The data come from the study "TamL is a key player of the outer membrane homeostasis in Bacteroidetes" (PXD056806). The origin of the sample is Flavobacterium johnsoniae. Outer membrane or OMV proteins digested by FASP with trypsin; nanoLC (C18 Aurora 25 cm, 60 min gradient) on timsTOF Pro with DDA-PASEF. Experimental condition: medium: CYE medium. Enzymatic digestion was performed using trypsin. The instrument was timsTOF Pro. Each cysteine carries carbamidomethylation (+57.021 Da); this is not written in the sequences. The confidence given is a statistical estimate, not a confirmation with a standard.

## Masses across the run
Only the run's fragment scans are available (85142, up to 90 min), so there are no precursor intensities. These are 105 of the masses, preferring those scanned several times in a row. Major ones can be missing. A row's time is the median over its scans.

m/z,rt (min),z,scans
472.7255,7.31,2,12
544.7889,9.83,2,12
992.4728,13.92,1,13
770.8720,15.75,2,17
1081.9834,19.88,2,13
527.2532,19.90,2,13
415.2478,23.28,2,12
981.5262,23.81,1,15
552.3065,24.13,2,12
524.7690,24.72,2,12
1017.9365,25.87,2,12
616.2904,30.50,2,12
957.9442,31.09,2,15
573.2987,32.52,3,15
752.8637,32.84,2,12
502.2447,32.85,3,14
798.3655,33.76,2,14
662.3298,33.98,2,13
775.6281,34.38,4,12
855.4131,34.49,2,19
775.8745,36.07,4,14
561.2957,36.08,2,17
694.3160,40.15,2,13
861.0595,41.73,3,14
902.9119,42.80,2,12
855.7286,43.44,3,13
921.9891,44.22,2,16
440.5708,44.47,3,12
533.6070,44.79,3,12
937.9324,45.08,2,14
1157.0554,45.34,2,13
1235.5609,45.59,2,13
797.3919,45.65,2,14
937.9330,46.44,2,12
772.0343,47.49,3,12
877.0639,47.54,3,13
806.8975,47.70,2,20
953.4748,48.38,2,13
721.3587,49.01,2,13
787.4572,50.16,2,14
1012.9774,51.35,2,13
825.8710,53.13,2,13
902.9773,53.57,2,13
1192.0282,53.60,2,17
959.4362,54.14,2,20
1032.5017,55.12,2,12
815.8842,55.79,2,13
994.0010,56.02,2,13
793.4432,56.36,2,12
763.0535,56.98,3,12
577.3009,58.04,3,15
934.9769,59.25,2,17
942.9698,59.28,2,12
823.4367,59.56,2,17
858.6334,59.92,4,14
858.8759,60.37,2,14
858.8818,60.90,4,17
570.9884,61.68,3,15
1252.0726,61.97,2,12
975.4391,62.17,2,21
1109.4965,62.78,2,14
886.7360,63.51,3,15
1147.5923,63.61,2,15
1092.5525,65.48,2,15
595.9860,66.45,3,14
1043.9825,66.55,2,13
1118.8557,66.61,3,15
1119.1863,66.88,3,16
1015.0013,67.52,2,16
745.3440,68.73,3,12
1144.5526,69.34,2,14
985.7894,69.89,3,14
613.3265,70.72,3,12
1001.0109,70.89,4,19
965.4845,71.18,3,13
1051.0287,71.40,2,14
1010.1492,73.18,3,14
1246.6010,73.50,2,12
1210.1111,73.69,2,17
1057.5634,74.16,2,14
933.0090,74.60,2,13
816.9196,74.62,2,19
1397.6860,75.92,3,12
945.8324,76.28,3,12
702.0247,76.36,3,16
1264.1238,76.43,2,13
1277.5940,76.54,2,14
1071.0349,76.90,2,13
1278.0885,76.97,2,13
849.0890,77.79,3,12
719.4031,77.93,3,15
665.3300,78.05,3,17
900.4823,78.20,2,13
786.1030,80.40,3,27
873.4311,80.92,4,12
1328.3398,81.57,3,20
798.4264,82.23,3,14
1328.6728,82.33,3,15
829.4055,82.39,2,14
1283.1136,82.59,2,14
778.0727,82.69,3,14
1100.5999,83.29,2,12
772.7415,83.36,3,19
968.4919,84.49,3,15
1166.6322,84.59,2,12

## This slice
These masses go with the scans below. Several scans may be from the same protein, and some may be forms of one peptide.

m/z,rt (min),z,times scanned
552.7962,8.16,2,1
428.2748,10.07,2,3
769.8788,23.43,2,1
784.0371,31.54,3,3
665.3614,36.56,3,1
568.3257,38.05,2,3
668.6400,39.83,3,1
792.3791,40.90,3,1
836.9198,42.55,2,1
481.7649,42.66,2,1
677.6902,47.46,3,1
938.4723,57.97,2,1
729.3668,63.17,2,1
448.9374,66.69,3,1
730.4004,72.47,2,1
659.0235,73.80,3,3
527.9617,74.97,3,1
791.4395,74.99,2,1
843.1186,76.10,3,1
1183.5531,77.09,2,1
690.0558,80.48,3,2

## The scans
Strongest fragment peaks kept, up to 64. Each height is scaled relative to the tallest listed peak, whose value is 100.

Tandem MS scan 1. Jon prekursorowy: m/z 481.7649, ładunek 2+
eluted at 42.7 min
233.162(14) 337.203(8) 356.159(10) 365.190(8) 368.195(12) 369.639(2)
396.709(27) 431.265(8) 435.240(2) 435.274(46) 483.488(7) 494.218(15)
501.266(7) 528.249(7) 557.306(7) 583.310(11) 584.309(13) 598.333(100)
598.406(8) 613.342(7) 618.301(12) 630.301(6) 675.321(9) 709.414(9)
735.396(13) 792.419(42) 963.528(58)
Best candidate: GLGHYFLR - 99%
From: GTPase Obg (obg, A5FMX0)
Annotated peaks: 365.190 -> b4; 368.195 -> y5^2; 396.709 -> y6^2; 435.274 -> y3; 528.249 -> b5; 598.333 -> y4; 675.321 -> b6; 735.396 -> y5; 792.419 -> y6

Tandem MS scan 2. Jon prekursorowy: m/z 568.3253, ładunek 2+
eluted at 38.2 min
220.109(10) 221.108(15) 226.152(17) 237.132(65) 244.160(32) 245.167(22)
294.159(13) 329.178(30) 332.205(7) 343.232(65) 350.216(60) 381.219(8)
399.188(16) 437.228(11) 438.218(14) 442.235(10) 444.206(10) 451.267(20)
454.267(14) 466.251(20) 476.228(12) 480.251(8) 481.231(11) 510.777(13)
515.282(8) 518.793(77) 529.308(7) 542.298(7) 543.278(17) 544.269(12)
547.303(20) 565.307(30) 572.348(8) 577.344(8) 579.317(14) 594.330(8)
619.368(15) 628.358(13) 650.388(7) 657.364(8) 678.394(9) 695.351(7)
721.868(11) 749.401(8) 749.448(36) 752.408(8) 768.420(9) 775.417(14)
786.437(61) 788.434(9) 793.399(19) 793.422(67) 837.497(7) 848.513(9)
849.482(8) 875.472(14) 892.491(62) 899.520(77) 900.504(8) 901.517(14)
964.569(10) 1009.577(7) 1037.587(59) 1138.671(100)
Best candidate: VHITNIDVPK - 99%
From: ATP-dependent Clp protease ATP-binding subunit ClpC (SAMN05444388_105331, A0A1M5PDC3)
Annotated peaks: 237.132 -> b2; 332.205 -> b3-H2O; 343.232 -> y3; 350.216 -> b3; 444.206 -> TNID internal; 451.267 -> b4; 518.793 -> y9^2; 547.303 -> b5-H2O; 565.307 -> b5; 678.394 -> b6; 768.420 -> y7-H2O; 775.417 -> b7-H2O; 786.437 -> y7; 793.422 -> b7; 875.472 -> b8-NH3; 892.491 -> b8; 899.520 -> y8

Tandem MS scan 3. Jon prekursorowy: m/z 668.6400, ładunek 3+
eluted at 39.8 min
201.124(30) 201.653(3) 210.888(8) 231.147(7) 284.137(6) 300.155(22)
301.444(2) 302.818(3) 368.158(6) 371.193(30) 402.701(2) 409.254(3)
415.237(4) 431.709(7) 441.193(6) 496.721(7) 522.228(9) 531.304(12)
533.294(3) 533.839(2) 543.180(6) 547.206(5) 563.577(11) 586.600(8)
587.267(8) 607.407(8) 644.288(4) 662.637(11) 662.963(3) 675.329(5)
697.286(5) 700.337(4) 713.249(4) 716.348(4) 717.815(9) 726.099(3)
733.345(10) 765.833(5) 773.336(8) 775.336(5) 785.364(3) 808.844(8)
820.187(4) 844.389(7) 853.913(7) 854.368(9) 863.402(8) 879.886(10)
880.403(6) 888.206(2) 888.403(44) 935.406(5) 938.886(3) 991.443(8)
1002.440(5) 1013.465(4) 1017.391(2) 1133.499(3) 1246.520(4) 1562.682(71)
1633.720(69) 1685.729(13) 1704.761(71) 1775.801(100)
Best candidate: DLAAAQEQWEEDSKNNR - 99%
From: ATP-dependent Clp protease ATP-binding subunit ClpC (SAMN05444388_105331, A0A1M5PDC3)
Annotated peaks: 201.124 -> a2; 300.155 -> b3; 371.193 -> b4; 431.709 -> y7^2; 531.304 -> y4; 644.288 -> y10-H2O^2; 662.637 -> prec-H2O^3; 662.963 -> prec-NH3^3; 717.815 -> y11^2; 773.336 -> y12-NH3^2; 808.844 -> y13-NH3^2; 844.389 -> y7-H2O; 879.886 -> y15-NH3^2; 888.403 -> y15^2; 991.443 -> y8; 1013.465 -> b9; 1562.682 -> y12; 1633.720 -> y13; 1704.761 -> y14; 1775.801 -> y15

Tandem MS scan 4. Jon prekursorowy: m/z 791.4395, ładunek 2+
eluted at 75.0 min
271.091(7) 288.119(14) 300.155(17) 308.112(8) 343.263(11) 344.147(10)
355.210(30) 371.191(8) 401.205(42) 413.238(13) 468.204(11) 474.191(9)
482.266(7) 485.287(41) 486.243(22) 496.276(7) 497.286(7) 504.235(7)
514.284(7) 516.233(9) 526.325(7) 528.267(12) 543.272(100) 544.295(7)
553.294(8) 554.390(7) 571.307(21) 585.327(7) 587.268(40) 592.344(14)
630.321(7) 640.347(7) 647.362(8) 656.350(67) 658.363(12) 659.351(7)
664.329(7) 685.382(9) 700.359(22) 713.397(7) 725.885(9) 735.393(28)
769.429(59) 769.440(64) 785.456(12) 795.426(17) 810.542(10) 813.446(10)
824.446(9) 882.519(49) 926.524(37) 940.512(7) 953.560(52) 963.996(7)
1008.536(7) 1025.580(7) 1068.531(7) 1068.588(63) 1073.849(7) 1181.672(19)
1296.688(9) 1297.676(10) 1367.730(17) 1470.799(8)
Best candidate: ITADIDAIILGMHAK - 99%
From: UDP-N-acetylmuramate: L-alanyl-gamma-D-glutamyl-meso-diaminopimelate ligase (SAMN05444388_103405, A0A1M5LBA5)
Annotated peaks: 288.119 -> TAD internal; 300.155 -> ADI internal; 344.147 -> DID internal; 355.210 -> y3; 401.205 -> b4; 413.238 -> IDAI internal; 486.243 -> y4; 496.276 -> b5-H2O; 514.284 -> b5; 543.272 -> y5; 640.347 -> y12-NH3^2; 656.350 -> y6; 700.359 -> b7; 725.885 -> y14-H2O^2; 769.440 -> y7; 795.426 -> b8-H2O; 813.446 -> b8; 882.519 -> y8; 926.524 -> b9; 953.560 -> y9; 1068.588 -> y10; 1181.672 -> y11; 1296.688 -> y12; 1367.730 -> y13

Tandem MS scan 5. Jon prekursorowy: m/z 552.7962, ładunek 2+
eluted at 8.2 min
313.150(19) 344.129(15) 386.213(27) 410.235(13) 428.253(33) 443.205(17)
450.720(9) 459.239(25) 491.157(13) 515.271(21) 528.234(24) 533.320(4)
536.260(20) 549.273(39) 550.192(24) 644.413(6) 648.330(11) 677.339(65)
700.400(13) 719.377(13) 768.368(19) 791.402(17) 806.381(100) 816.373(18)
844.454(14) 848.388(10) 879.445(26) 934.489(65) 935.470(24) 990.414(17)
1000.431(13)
Best candidate: AVKEQYPNR - 99%
From: UDP-N-acetylmuramate: L-alanyl-gamma-D-glutamyl-meso-diaminopimelate ligase (SAMN05444388_103405, A0A1M5LBA5)
Annotated peaks: 386.213 -> y3; 410.235 -> b4-H2O; 428.253 -> b4; 549.273 -> y4; 677.339 -> y5; 719.377 -> b6; 806.381 -> y6; 934.489 -> y7

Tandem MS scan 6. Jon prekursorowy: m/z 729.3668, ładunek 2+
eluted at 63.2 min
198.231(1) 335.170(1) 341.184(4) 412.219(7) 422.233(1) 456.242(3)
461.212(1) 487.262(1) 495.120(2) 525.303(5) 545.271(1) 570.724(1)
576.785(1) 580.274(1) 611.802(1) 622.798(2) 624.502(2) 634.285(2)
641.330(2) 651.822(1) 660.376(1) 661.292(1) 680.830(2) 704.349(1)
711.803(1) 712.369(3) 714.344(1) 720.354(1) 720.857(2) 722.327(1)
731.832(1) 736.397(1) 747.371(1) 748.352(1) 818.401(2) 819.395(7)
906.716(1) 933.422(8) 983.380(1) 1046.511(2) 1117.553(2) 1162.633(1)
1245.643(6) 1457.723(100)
Best candidate: PDKAIDALDEAGSR - 99%
From: ATP-dependent Clp protease ATP-binding subunit ClpC (SAMN05444388_105331, A0A1M5PDC3)
Annotated peaks: 341.184 -> b3; 412.219 -> b4; 525.303 -> b5; 634.285 -> y6; 680.830 -> y13^2; 720.354 -> prec-H2O^2; 720.857 -> prec-NH3^2; 747.371 -> y7; 818.401 -> y8; 933.422 -> y9; 1046.511 -> y10; 1117.553 -> y11; 1245.643 -> y12; 1457.723 -> prec

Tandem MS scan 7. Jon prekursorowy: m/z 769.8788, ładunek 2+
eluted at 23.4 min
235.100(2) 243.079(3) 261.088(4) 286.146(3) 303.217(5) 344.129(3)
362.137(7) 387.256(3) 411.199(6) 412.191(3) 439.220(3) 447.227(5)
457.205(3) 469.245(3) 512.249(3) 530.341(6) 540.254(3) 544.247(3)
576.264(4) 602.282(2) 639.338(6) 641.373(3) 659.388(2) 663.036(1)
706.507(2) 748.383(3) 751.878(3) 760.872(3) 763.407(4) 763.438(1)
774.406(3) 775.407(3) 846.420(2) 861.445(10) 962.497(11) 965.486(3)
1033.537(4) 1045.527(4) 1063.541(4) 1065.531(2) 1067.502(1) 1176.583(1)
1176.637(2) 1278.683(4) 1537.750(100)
Best candidate: EMTLTTSDEQVRK as its M+1 isotope - 90%
From: Cytochrome c oxidase subunit 3 (SAMN05444388_101255, A0A1M5G4Y6)
Annotated peaks: 243.079 -> b2-H2O; 261.088 -> b2; 303.217 -> y2; 344.129 -> b3-H2O; 362.137 -> b3; 447.227 -> MTLT internal; 457.205 -> b4-H2O; 530.341 -> y4; 576.264 -> b5; 639.338 -> y11^2; 641.373 -> y5-H2O; 659.388 -> y5; 760.872 -> prec-NH3^2; 774.406 -> y6; 775.407 -> y6 isotope; 861.445 -> y7; 962.497 -> y8; 1045.527 -> y9-H2O; 1063.541 -> y9; 1176.637 -> y10; 1537.750 -> prec

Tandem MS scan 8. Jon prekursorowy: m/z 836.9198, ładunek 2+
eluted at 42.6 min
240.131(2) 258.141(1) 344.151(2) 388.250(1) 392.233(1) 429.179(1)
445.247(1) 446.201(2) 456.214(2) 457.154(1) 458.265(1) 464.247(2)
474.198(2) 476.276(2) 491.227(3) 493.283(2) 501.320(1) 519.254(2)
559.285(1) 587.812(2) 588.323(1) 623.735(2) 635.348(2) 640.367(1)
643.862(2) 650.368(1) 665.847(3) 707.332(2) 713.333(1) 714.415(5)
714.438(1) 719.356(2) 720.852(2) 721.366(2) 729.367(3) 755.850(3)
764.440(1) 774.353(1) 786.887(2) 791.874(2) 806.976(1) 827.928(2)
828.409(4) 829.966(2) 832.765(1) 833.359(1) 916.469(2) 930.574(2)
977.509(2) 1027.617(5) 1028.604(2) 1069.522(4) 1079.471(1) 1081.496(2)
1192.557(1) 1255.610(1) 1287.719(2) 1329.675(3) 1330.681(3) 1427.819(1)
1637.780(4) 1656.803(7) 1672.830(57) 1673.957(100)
Best candidate: TNQFLNNDHLTVEK - 90%
From: S1 motif domain-containing protein (SAMN05444388_11572, A0A1M5V0R8)
Annotated peaks: 258.141 -> y2-H2O; 344.151 -> b3; 458.265 -> y4-H2O; 474.198 -> b4-NH3; 476.276 -> y4; 491.227 -> b4; 720.852 -> y12-NH3^2; 729.367 -> y12^2; 827.928 -> prec-H2O^2; 828.409 -> prec-NH3^2; 1069.522 -> y9; 1329.675 -> y11; 1330.681 -> y11 isotope; 1672.830 -> prec
Looks chimeric with: VFTGNKPTNTILIQK/2 at m/z 837.49, with 388.250 -> y3; 519.254 -> b5; 1027.617 -> y9; 1427.819 -> y13

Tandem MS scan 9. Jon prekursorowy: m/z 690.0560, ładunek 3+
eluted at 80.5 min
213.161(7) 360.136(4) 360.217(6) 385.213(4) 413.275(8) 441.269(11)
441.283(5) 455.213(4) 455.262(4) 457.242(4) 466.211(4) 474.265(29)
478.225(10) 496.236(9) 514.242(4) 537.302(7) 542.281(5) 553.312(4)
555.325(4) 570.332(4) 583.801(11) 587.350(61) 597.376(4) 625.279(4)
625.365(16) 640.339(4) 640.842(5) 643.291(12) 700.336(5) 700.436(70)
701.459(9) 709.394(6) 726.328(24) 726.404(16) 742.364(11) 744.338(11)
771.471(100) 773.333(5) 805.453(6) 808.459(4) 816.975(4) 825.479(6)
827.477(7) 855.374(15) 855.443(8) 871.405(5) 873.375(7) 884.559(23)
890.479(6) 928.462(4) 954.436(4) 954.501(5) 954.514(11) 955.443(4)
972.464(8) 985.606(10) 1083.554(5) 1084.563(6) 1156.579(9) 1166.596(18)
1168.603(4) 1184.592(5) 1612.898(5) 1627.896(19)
Best candidate: VIVEPTSVEETIAILNNVK - 99%
From: ATP-dependent Clp protease ATP-binding subunit ClpC (SAMN05444388_105331, A0A1M5PDC3)
Annotated peaks: 213.161 -> b2; 413.275 -> a4; 441.269 -> b4; 455.262 -> ILNN internal; 457.242 -> y4-NH3; 474.265 -> y4; 570.332 -> y5-NH3; 587.350 -> y5; 643.291 -> PTSVEE internal; 700.436 -> y6; 726.404 -> b7; 771.471 -> y7; 805.453 -> y15-H2O^2; 825.479 -> b8; 884.559 -> y8; 954.514 -> b9; 985.606 -> y9; 1083.554 -> b10; 1084.563 -> b10 isotope; 1166.596 -> b11-H2O; 1184.592 -> b11; 1627.896 -> y15

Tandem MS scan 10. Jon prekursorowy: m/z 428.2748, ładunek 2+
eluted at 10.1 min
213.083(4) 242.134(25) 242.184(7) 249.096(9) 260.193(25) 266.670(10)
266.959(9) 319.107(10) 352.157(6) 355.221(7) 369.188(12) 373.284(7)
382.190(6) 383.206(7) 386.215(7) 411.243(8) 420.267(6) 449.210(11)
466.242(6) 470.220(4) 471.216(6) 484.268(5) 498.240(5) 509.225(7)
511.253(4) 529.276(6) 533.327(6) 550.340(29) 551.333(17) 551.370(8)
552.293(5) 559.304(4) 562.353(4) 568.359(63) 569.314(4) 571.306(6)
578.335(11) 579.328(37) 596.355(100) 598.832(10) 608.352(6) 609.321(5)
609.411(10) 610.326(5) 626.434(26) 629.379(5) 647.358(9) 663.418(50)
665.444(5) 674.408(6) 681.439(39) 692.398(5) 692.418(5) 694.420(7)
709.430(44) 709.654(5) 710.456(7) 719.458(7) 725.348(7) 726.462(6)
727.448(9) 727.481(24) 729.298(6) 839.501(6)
Best candidate: QTRPILK - 85%
From: Keratin, type I cytoskeletal 16 (KRT16, P08779, Homo sapiens) (or a close relative), a common contaminant
Annotated peaks: 242.134 -> b4^2; 242.184 -> y2-H2O; 260.193 -> y2; 355.221 -> b6^2; 369.188 -> b3-NH3; 373.284 -> y3; 386.215 -> b3; 466.242 -> b4-NH3; 568.359 -> a5; 578.335 -> b5-H2O; 579.328 -> b5-NH3; 596.355 -> b5; 609.411 -> y5-NH3; 626.434 -> y5; 681.439 -> a6; 692.418 -> b6-NH3; 709.430 -> b6; 710.456 -> y6-NH3; 727.481 -> y6

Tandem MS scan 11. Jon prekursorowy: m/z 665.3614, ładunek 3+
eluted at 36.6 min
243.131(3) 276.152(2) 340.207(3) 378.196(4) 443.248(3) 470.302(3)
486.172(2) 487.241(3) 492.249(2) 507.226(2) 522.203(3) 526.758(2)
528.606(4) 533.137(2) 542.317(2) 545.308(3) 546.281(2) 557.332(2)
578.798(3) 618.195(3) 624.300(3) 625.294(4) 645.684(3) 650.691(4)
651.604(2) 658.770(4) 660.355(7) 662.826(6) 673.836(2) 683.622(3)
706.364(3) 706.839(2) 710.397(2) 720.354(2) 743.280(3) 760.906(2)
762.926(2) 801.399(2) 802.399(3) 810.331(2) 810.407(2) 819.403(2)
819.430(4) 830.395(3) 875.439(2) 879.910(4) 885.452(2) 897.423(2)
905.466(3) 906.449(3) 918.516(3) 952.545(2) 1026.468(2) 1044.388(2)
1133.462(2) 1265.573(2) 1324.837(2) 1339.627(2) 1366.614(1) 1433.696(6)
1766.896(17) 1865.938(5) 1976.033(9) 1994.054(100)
Best candidate: KVEILSPANHSVEVNTEK - 90%
From: ATP-dependent Clp protease ATP-binding subunit ClpC (SAMN05444388_105331, A0A1M5PDC3)
Annotated peaks: 276.152 -> y2; 470.302 -> b4; 545.308 -> b10^2; 662.826 -> y12^2; 801.399 -> y7-NH3; 810.407 -> y15-H2O^2; 819.430 -> y15^2; 875.439 -> y16-NH3^2; 905.466 -> y8; 952.545 -> b9; 1766.896 -> y16; 1865.938 -> y17; 1994.054 -> prec

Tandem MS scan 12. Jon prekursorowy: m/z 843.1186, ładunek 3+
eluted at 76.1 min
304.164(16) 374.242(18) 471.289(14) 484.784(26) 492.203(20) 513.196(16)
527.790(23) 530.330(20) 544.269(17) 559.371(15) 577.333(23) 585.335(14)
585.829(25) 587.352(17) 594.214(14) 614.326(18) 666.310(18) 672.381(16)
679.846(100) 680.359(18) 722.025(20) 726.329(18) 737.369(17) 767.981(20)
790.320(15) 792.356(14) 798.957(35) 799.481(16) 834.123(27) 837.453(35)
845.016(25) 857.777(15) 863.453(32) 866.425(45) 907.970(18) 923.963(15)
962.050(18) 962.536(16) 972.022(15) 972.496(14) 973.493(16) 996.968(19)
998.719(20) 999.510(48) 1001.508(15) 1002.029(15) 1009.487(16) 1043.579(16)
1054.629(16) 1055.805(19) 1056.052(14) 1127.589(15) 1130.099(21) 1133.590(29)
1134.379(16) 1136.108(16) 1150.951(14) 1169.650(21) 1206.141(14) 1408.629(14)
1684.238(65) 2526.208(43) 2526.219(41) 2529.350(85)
Best candidate: VGLFLGKPEIDPEGNYDVLLPNK - 90%
From: S1 motif domain-containing protein (SAMN05444388_11572, A0A1M5V0R8)
Annotated peaks: 374.242 -> LFL internal; 471.289 -> y4; 530.330 -> b5; 585.335 -> b11^2; 587.352 -> b6; 679.846 -> y12^2; 737.369 -> y13^2; 837.453 -> prec-NH3^3; 972.496 -> b18^2; 999.510 -> y18^2; 1054.629 -> b10; 1056.052 -> y19^2; 1169.650 -> b11; 1206.141 -> y22-NH3^2

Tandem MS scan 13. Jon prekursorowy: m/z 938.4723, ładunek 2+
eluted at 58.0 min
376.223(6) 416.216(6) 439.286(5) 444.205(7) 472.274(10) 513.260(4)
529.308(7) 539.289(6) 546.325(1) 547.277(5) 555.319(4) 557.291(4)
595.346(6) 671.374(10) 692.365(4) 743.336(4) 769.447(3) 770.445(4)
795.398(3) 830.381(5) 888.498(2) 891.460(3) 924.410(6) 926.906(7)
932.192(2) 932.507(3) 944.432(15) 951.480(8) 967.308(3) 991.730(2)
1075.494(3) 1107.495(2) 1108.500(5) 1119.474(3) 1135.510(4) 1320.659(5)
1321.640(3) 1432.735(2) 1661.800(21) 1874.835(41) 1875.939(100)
Best candidate: ITN[+0.9840]GGILVYNENDPEVK - 85%
From: UDP-N-acetylmuramate: L-alanyl-gamma-D-glutamyl-meso-diaminopimelate ligase (SAMN05444388_103405, A0A1M5LBA5)
Annotated peaks: 376.223 -> LVY internal; 416.216 -> a5; 444.205 -> b5; 472.274 -> y4; 539.289 -> b6-H2O; 557.291 -> b6; 769.447 -> b8; 830.381 -> y7; 932.507 -> b9; 944.432 -> y8; 1107.495 -> y9; 1432.735 -> y12; 1661.800 -> y15; 1875.939 -> prec

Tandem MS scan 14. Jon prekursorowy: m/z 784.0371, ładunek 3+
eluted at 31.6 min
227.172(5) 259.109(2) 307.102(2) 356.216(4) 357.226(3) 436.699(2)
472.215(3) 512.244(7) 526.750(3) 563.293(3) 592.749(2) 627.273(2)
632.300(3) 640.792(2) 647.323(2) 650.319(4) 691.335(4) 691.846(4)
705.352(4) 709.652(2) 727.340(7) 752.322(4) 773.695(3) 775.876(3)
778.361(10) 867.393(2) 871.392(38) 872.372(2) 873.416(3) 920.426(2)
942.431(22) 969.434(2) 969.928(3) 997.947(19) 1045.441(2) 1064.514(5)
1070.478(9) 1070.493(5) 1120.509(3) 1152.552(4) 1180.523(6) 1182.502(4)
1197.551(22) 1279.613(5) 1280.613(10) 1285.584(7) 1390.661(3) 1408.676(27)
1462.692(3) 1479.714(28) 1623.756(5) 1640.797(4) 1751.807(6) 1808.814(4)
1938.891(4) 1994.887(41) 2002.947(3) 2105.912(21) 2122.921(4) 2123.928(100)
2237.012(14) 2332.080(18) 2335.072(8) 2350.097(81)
Best candidate: LLEGEDAHLSSQQASGQSYSSR - 99%
From: Keratin, type I cytoskeletal 16 (KRT16, P08779, Homo sapiens) (or a close relative), a common contaminant
Annotated peaks: 227.172 -> b2; 356.216 -> b3; 512.244 -> y4; 526.750 -> y10-H2O^2; 632.300 -> b12-NH3^2; 727.340 -> y6; 778.361 -> prec-NH3^3; 871.392 -> y8; 942.431 -> y9; 969.434 -> y18^2; 969.928 -> y18^2 isotope; 997.947 -> y19^2; 1070.493 -> y10; 1152.552 -> b11; 1180.523 -> y11-H2O; 1280.613 -> b12; 1285.584 -> y12; 1390.661 -> b13-H2O; 1408.676 -> b13; 1462.692 -> b14-NH3; 1479.714 -> b14; 1623.756 -> b16; 1751.807 -> b17; 1808.814 -> y17; 1994.887 -> y19; 2105.912 -> y20-H2O; 2123.928 -> y20; 2237.012 -> y21; 2350.097 -> prec

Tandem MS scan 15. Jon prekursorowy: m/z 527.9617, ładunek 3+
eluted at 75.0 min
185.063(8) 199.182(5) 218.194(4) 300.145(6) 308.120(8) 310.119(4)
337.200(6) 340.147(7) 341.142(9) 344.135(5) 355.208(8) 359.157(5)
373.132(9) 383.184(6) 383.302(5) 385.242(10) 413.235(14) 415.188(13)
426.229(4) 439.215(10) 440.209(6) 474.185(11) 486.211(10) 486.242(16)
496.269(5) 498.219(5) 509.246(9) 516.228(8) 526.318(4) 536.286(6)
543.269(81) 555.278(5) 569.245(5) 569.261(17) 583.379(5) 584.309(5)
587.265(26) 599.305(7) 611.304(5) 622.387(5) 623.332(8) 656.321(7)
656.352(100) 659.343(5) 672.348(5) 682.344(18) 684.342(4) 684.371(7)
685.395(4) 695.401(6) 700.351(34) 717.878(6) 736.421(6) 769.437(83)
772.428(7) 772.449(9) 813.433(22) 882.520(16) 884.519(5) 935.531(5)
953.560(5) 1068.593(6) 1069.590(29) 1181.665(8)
The same neutral mass as scan 4, at another charge and at about the same time. Shared peaks include scan 4's y4, y5, y6, y7, y8, y9, y10 and y11.
Best candidate: ITADIDAIILGMHAK - 99%
From: UDP-N-acetylmuramate: L-alanyl-gamma-D-glutamyl-meso-diaminopimelate ligase (SAMN05444388_103405, A0A1M5LBA5)
Annotated peaks: 337.200 -> y3-H2O; 355.208 -> y3; 413.235 -> IDAI internal; 486.242 -> y4; 496.269 -> b5-H2O; 543.269 -> y5; 611.304 -> b6-H2O; 656.352 -> y6; 682.344 -> b7-H2O; 684.371 -> y13^2; 700.351 -> b7; 769.437 -> y7; 813.433 -> b8; 882.520 -> y8; 953.560 -> y9; 1068.593 -> y10; 1181.665 -> y11

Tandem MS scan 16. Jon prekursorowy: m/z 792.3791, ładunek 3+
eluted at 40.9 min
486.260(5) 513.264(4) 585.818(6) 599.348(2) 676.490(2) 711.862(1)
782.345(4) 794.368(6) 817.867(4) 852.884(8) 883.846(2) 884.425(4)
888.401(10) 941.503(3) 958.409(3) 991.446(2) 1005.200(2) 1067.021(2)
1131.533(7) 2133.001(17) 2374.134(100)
Best candidate: IEKDLAAAQ[+0.9840]EQWEEDSKNNR - 85%
From: ATP-dependent Clp protease ATP-binding subunit ClpC (SAMN05444388_105331, A0A1M5PDC3)
Annotated peaks: 486.260 -> b4; 599.348 -> b5; 782.345 -> y12^2; 817.867 -> y13^2; 941.503 -> b9; 991.446 -> y8; 1067.021 -> y18^2; 1131.533 -> y19^2; 2133.001 -> y18

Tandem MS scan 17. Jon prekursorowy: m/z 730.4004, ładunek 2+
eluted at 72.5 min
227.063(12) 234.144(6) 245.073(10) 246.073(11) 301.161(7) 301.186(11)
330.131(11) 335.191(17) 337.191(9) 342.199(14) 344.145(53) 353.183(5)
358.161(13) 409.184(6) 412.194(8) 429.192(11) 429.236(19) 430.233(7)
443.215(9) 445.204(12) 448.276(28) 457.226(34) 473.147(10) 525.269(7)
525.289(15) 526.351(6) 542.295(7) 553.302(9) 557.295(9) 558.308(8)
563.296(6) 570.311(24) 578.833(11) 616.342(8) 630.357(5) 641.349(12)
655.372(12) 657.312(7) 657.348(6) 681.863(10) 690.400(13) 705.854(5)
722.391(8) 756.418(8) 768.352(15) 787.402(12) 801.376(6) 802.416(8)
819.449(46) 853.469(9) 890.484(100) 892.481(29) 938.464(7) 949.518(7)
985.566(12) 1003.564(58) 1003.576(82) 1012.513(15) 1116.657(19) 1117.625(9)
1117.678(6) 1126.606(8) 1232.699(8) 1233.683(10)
Best candidate: VEDLLAEEIITSK - 99%
From: ATP-dependent Clp protease ATP-binding subunit ClpC (SAMN05444388_105331, A0A1M5PDC3)
Annotated peaks: 234.144 -> y2; 330.131 -> AEE internal; 335.191 -> y3; 337.191 -> y6-NH3^2; 342.199 -> DLL internal; 344.145 -> b3; 358.161 -> EDL internal; 429.236 -> a4; 443.215 -> LAEE internal; 448.276 -> y4; 457.226 -> b4; 570.311 -> b5; 616.342 -> y11^2; 641.349 -> b6; 690.400 -> y6; 802.416 -> y7-NH3; 819.449 -> y7; 890.484 -> y8; 985.566 -> y9-H2O; 1003.564 -> y9; 1012.513 -> b9; 1116.657 -> y10

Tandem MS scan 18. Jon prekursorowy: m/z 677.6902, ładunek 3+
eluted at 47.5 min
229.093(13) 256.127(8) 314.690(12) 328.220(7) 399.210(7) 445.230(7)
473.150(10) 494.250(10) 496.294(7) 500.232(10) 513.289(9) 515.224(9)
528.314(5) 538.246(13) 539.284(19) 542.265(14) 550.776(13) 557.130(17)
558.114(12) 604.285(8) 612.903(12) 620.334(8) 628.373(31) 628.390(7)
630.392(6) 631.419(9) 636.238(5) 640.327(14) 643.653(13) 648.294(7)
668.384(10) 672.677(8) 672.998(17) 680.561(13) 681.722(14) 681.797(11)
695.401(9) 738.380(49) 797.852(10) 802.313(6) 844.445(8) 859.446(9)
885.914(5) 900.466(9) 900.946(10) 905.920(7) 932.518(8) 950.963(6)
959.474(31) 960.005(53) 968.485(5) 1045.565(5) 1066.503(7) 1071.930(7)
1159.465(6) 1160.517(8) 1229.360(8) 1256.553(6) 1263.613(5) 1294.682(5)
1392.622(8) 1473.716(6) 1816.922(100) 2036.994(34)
Best candidate: ITNGGILVYNENDPEVKR - 90%
From: UDP-N-acetylmuramate: L-alanyl-gamma-D-glutamyl-meso-diaminopimelate ligase (SAMN05444388_103405, A0A1M5LBA5)
Annotated peaks: 229.093 -> NGG internal; 314.690 -> y5^2; 539.284 -> b6-NH3; 542.265 -> y9-NH3^2; 550.776 -> y9^2; 628.373 -> y5; 738.380 -> y12^2; 900.466 -> y16-NH3^2; 950.963 -> y17-NH3^2; 959.474 -> y17^2; 968.485 -> y8-H2O; 1045.565 -> b10; 1263.613 -> y10; 1816.922 -> y16

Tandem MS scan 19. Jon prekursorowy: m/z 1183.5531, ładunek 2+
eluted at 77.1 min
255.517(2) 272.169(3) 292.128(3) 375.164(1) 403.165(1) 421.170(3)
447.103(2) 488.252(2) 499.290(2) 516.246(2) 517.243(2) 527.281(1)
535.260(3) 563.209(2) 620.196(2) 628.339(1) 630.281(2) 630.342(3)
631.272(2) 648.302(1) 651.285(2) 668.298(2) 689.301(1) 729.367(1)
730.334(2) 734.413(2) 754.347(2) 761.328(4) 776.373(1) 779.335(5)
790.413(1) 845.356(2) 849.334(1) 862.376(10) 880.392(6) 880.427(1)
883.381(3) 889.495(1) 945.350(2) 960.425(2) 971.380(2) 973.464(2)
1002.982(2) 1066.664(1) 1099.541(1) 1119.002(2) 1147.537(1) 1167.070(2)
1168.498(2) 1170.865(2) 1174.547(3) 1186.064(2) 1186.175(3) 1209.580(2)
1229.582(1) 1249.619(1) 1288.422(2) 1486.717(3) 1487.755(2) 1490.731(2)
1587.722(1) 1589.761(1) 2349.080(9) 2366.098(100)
Best candidate: EQYLNMTPNEEEFLENLPR - 90%
From: ATP-dependent Clp protease ATP-binding subunit ClpC (SAMN05444388_105331, A0A1M5PDC3)
Annotated peaks: 272.169 -> y2; 403.165 -> b3-H2O; 421.170 -> b3; 499.290 -> y4; 516.246 -> b4-H2O; 628.339 -> y5; 630.281 -> b5-H2O; 631.272 -> b5-NH3; 648.302 -> b5; 761.328 -> b6-H2O; 779.335 -> b6; 862.376 -> b7-H2O; 880.392 -> b7; 960.425 -> b8-NH3; 973.464 -> y16^2; 1174.547 -> prec-H2O^2; 1486.717 -> y12; 2366.098 -> prec

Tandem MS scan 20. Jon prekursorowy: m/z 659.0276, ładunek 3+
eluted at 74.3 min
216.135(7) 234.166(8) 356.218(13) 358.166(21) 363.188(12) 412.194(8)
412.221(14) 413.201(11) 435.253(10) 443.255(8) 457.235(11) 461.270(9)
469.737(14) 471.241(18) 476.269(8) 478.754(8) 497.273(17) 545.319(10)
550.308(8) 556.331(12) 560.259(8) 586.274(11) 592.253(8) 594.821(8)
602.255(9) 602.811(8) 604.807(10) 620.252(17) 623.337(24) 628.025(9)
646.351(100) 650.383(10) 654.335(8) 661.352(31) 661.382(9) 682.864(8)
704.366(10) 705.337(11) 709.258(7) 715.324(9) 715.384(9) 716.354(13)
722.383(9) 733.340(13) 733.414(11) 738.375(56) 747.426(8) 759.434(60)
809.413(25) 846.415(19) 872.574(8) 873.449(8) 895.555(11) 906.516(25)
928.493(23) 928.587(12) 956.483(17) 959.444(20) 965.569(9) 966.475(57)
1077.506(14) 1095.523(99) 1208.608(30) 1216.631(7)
Best candidate: DPNKPIGSFIFLGQTGVGK - 90%
From: ATP-dependent Clp protease ATP-binding subunit ClpC (SAMN05444388_105331, A0A1M5PDC3)
Annotated peaks: 461.270 -> y5; 469.737 -> b9-H2O^2; 646.351 -> y7; 704.366 -> b7-H2O; 722.383 -> b7; 759.434 -> y8; 809.413 -> b8; 928.493 -> a9; 956.483 -> b9; 1216.631 -> b11

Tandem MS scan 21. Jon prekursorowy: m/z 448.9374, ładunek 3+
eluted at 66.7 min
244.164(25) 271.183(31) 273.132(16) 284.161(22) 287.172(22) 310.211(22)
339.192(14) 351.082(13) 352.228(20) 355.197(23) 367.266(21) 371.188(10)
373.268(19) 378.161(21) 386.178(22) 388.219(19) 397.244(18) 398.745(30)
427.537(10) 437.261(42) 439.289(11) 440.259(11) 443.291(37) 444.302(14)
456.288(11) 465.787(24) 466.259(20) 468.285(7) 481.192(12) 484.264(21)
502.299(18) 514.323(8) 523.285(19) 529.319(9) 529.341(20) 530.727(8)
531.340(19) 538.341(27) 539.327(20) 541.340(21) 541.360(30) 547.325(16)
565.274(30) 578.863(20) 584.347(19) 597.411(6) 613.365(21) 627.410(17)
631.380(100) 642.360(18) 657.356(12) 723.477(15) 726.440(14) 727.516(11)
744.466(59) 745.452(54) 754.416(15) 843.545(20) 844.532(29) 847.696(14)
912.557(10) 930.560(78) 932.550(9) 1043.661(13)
Best candidate: STLLSVLTSAKPK - 90%
From: GTPase Obg (obg, A5FMX0)
Annotated peaks: 244.164 -> y2; 284.161 -> b3-H2O; 287.172 -> SAK internal; 388.219 -> TSAK internal; 397.244 -> b4-H2O; 443.291 -> y4; 465.787 -> y9^2; 578.863 -> y11^2; 613.365 -> y6-H2O; 631.380 -> y6; 726.440 -> y7-H2O; 744.466 -> y7; 843.545 -> y8; 912.557 -> y9-H2O; 930.560 -> y9; 1043.661 -> y10

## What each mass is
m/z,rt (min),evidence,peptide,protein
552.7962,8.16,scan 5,AVKEQYPNR,UDP-N-acetylmuramate: L-alanyl-gamma-D-glutamyl-meso-diaminopimelate ligase (A0A1M5LBA5)
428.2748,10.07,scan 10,QTRPILK,"KRT16 of Homo sapiens (or a close relative), a contaminant"
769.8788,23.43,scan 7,EMTLTTSDEQVRK as its M+1 isotope,Cytochrome c oxidase subunit 3 (A0A1M5G4Y6)
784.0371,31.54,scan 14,LLEGEDAHLSSQQASGQSYSSR,"KRT16 of Homo sapiens (or a close relative), a contaminant"
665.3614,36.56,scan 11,KVEILSPANHSVEVNTEK,ATP-dependent Clp protease ATP-binding subunit ClpC (A0A1M5PDC3)
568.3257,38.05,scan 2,VHITNIDVPK,ATP-dependent Clp protease ATP-binding subunit ClpC (A0A1M5PDC3)
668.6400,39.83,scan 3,DLAAAQEQWEEDSKNNR,ATP-dependent Clp protease ATP-binding subunit ClpC (A0A1M5PDC3)
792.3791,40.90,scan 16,IEKDLAAAQ[+0.9840]EQWEEDSKNNR,ATP-dependent Clp protease ATP-binding subunit ClpC (A0A1M5PDC3)
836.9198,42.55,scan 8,TNQFLNNDHLTVEK,S1 motif domain-containing protein (A0A1M5V0R8)
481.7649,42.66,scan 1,GLGHYFLR,obg
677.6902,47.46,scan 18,ITNGGILVYNENDPEVKR,UDP-N-acetylmuramate: L-alanyl-gamma-D-glutamyl-meso-diaminopimelate ligase (A0A1M5LBA5)
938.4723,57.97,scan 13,ITN[+0.9840]GGILVYNENDPEVK,UDP-N-acetylmuramate: L-alanyl-gamma-D-glutamyl-meso-diaminopimelate ligase (A0A1M5LBA5)
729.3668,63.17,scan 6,PDKAIDALDEAGSR,ATP-dependent Clp protease ATP-binding subunit ClpC (A0A1M5PDC3)
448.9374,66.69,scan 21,STLLSVLTSAKPK,obg
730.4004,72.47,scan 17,VEDLLAEEIITSK,ATP-dependent Clp protease ATP-binding subunit ClpC (A0A1M5PDC3)
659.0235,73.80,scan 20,DPNKPIGSFIFLGQTGVGK,ATP-dependent Clp protease ATP-binding subunit ClpC (A0A1M5PDC3)
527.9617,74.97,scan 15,ITADIDAIILGMHAK,UDP-N-acetylmuramate: L-alanyl-gamma-D-glutamyl-meso-diaminopimelate ligase (A0A1M5LBA5)
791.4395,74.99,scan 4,ITADIDAIILGMHAK,UDP-N-acetylmuramate: L-alanyl-gamma-D-glutamyl-meso-diaminopimelate ligase (A0A1M5LBA5)
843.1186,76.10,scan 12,VGLFLGKPEIDPEGNYDVLLPNK,S1 motif domain-containing protein (A0A1M5V0R8)
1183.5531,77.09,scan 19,EQYLNMTPNEEEFLENLPR,ATP-dependent Clp protease ATP-binding subunit ClpC (A0A1M5PDC3)
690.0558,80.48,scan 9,VIVEPTSVEETIAILNNVK,ATP-dependent Clp protease ATP-binding subunit ClpC (A0A1M5PDC3)

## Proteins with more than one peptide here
- Scans 1 and 21: 2 peptides of GTPase Obg (obg, A5FMX0). These scans cover residues 176-188 and 229-236 of its 333 residues.
- Scans 2, 3, 6, 9, 11, 16, 17, 19 and 20: 9 peptides of ATP-dependent Clp protease ATP-binding subunit ClpC (SAMN05444388_105331, A0A1M5PDC3). These scans cover residues 62-79, 140-158, 367-385, 418-441, 479-498, 563-581 and 805-817 of its 848 residues.
- Scans 4, 5, 13, 15 and 18: 4 peptides of UDP-N-acetylmuramate: L-alanyl-gamma-D-glutamyl-meso-diaminopimelate ligase (SAMN05444388_103405, A0A1M5LBA5). These scans cover residues 59-73, 212-229 and 336-344 of its 451 residues.
- Scans 8 and 12: 2 peptides of S1 motif domain-containing protein (SAMN05444388_11572, A0A1M5V0R8). These scans cover residues 18-40 and 137-150 of its 284 residues.
- Scans 10 and 14: 2 peptides of Keratin, type I cytoskeletal 16 (KRT16, P08779, Homo sapiens), a common contaminant. These scans cover residues 420-441 and 454-460 of its 473 residues.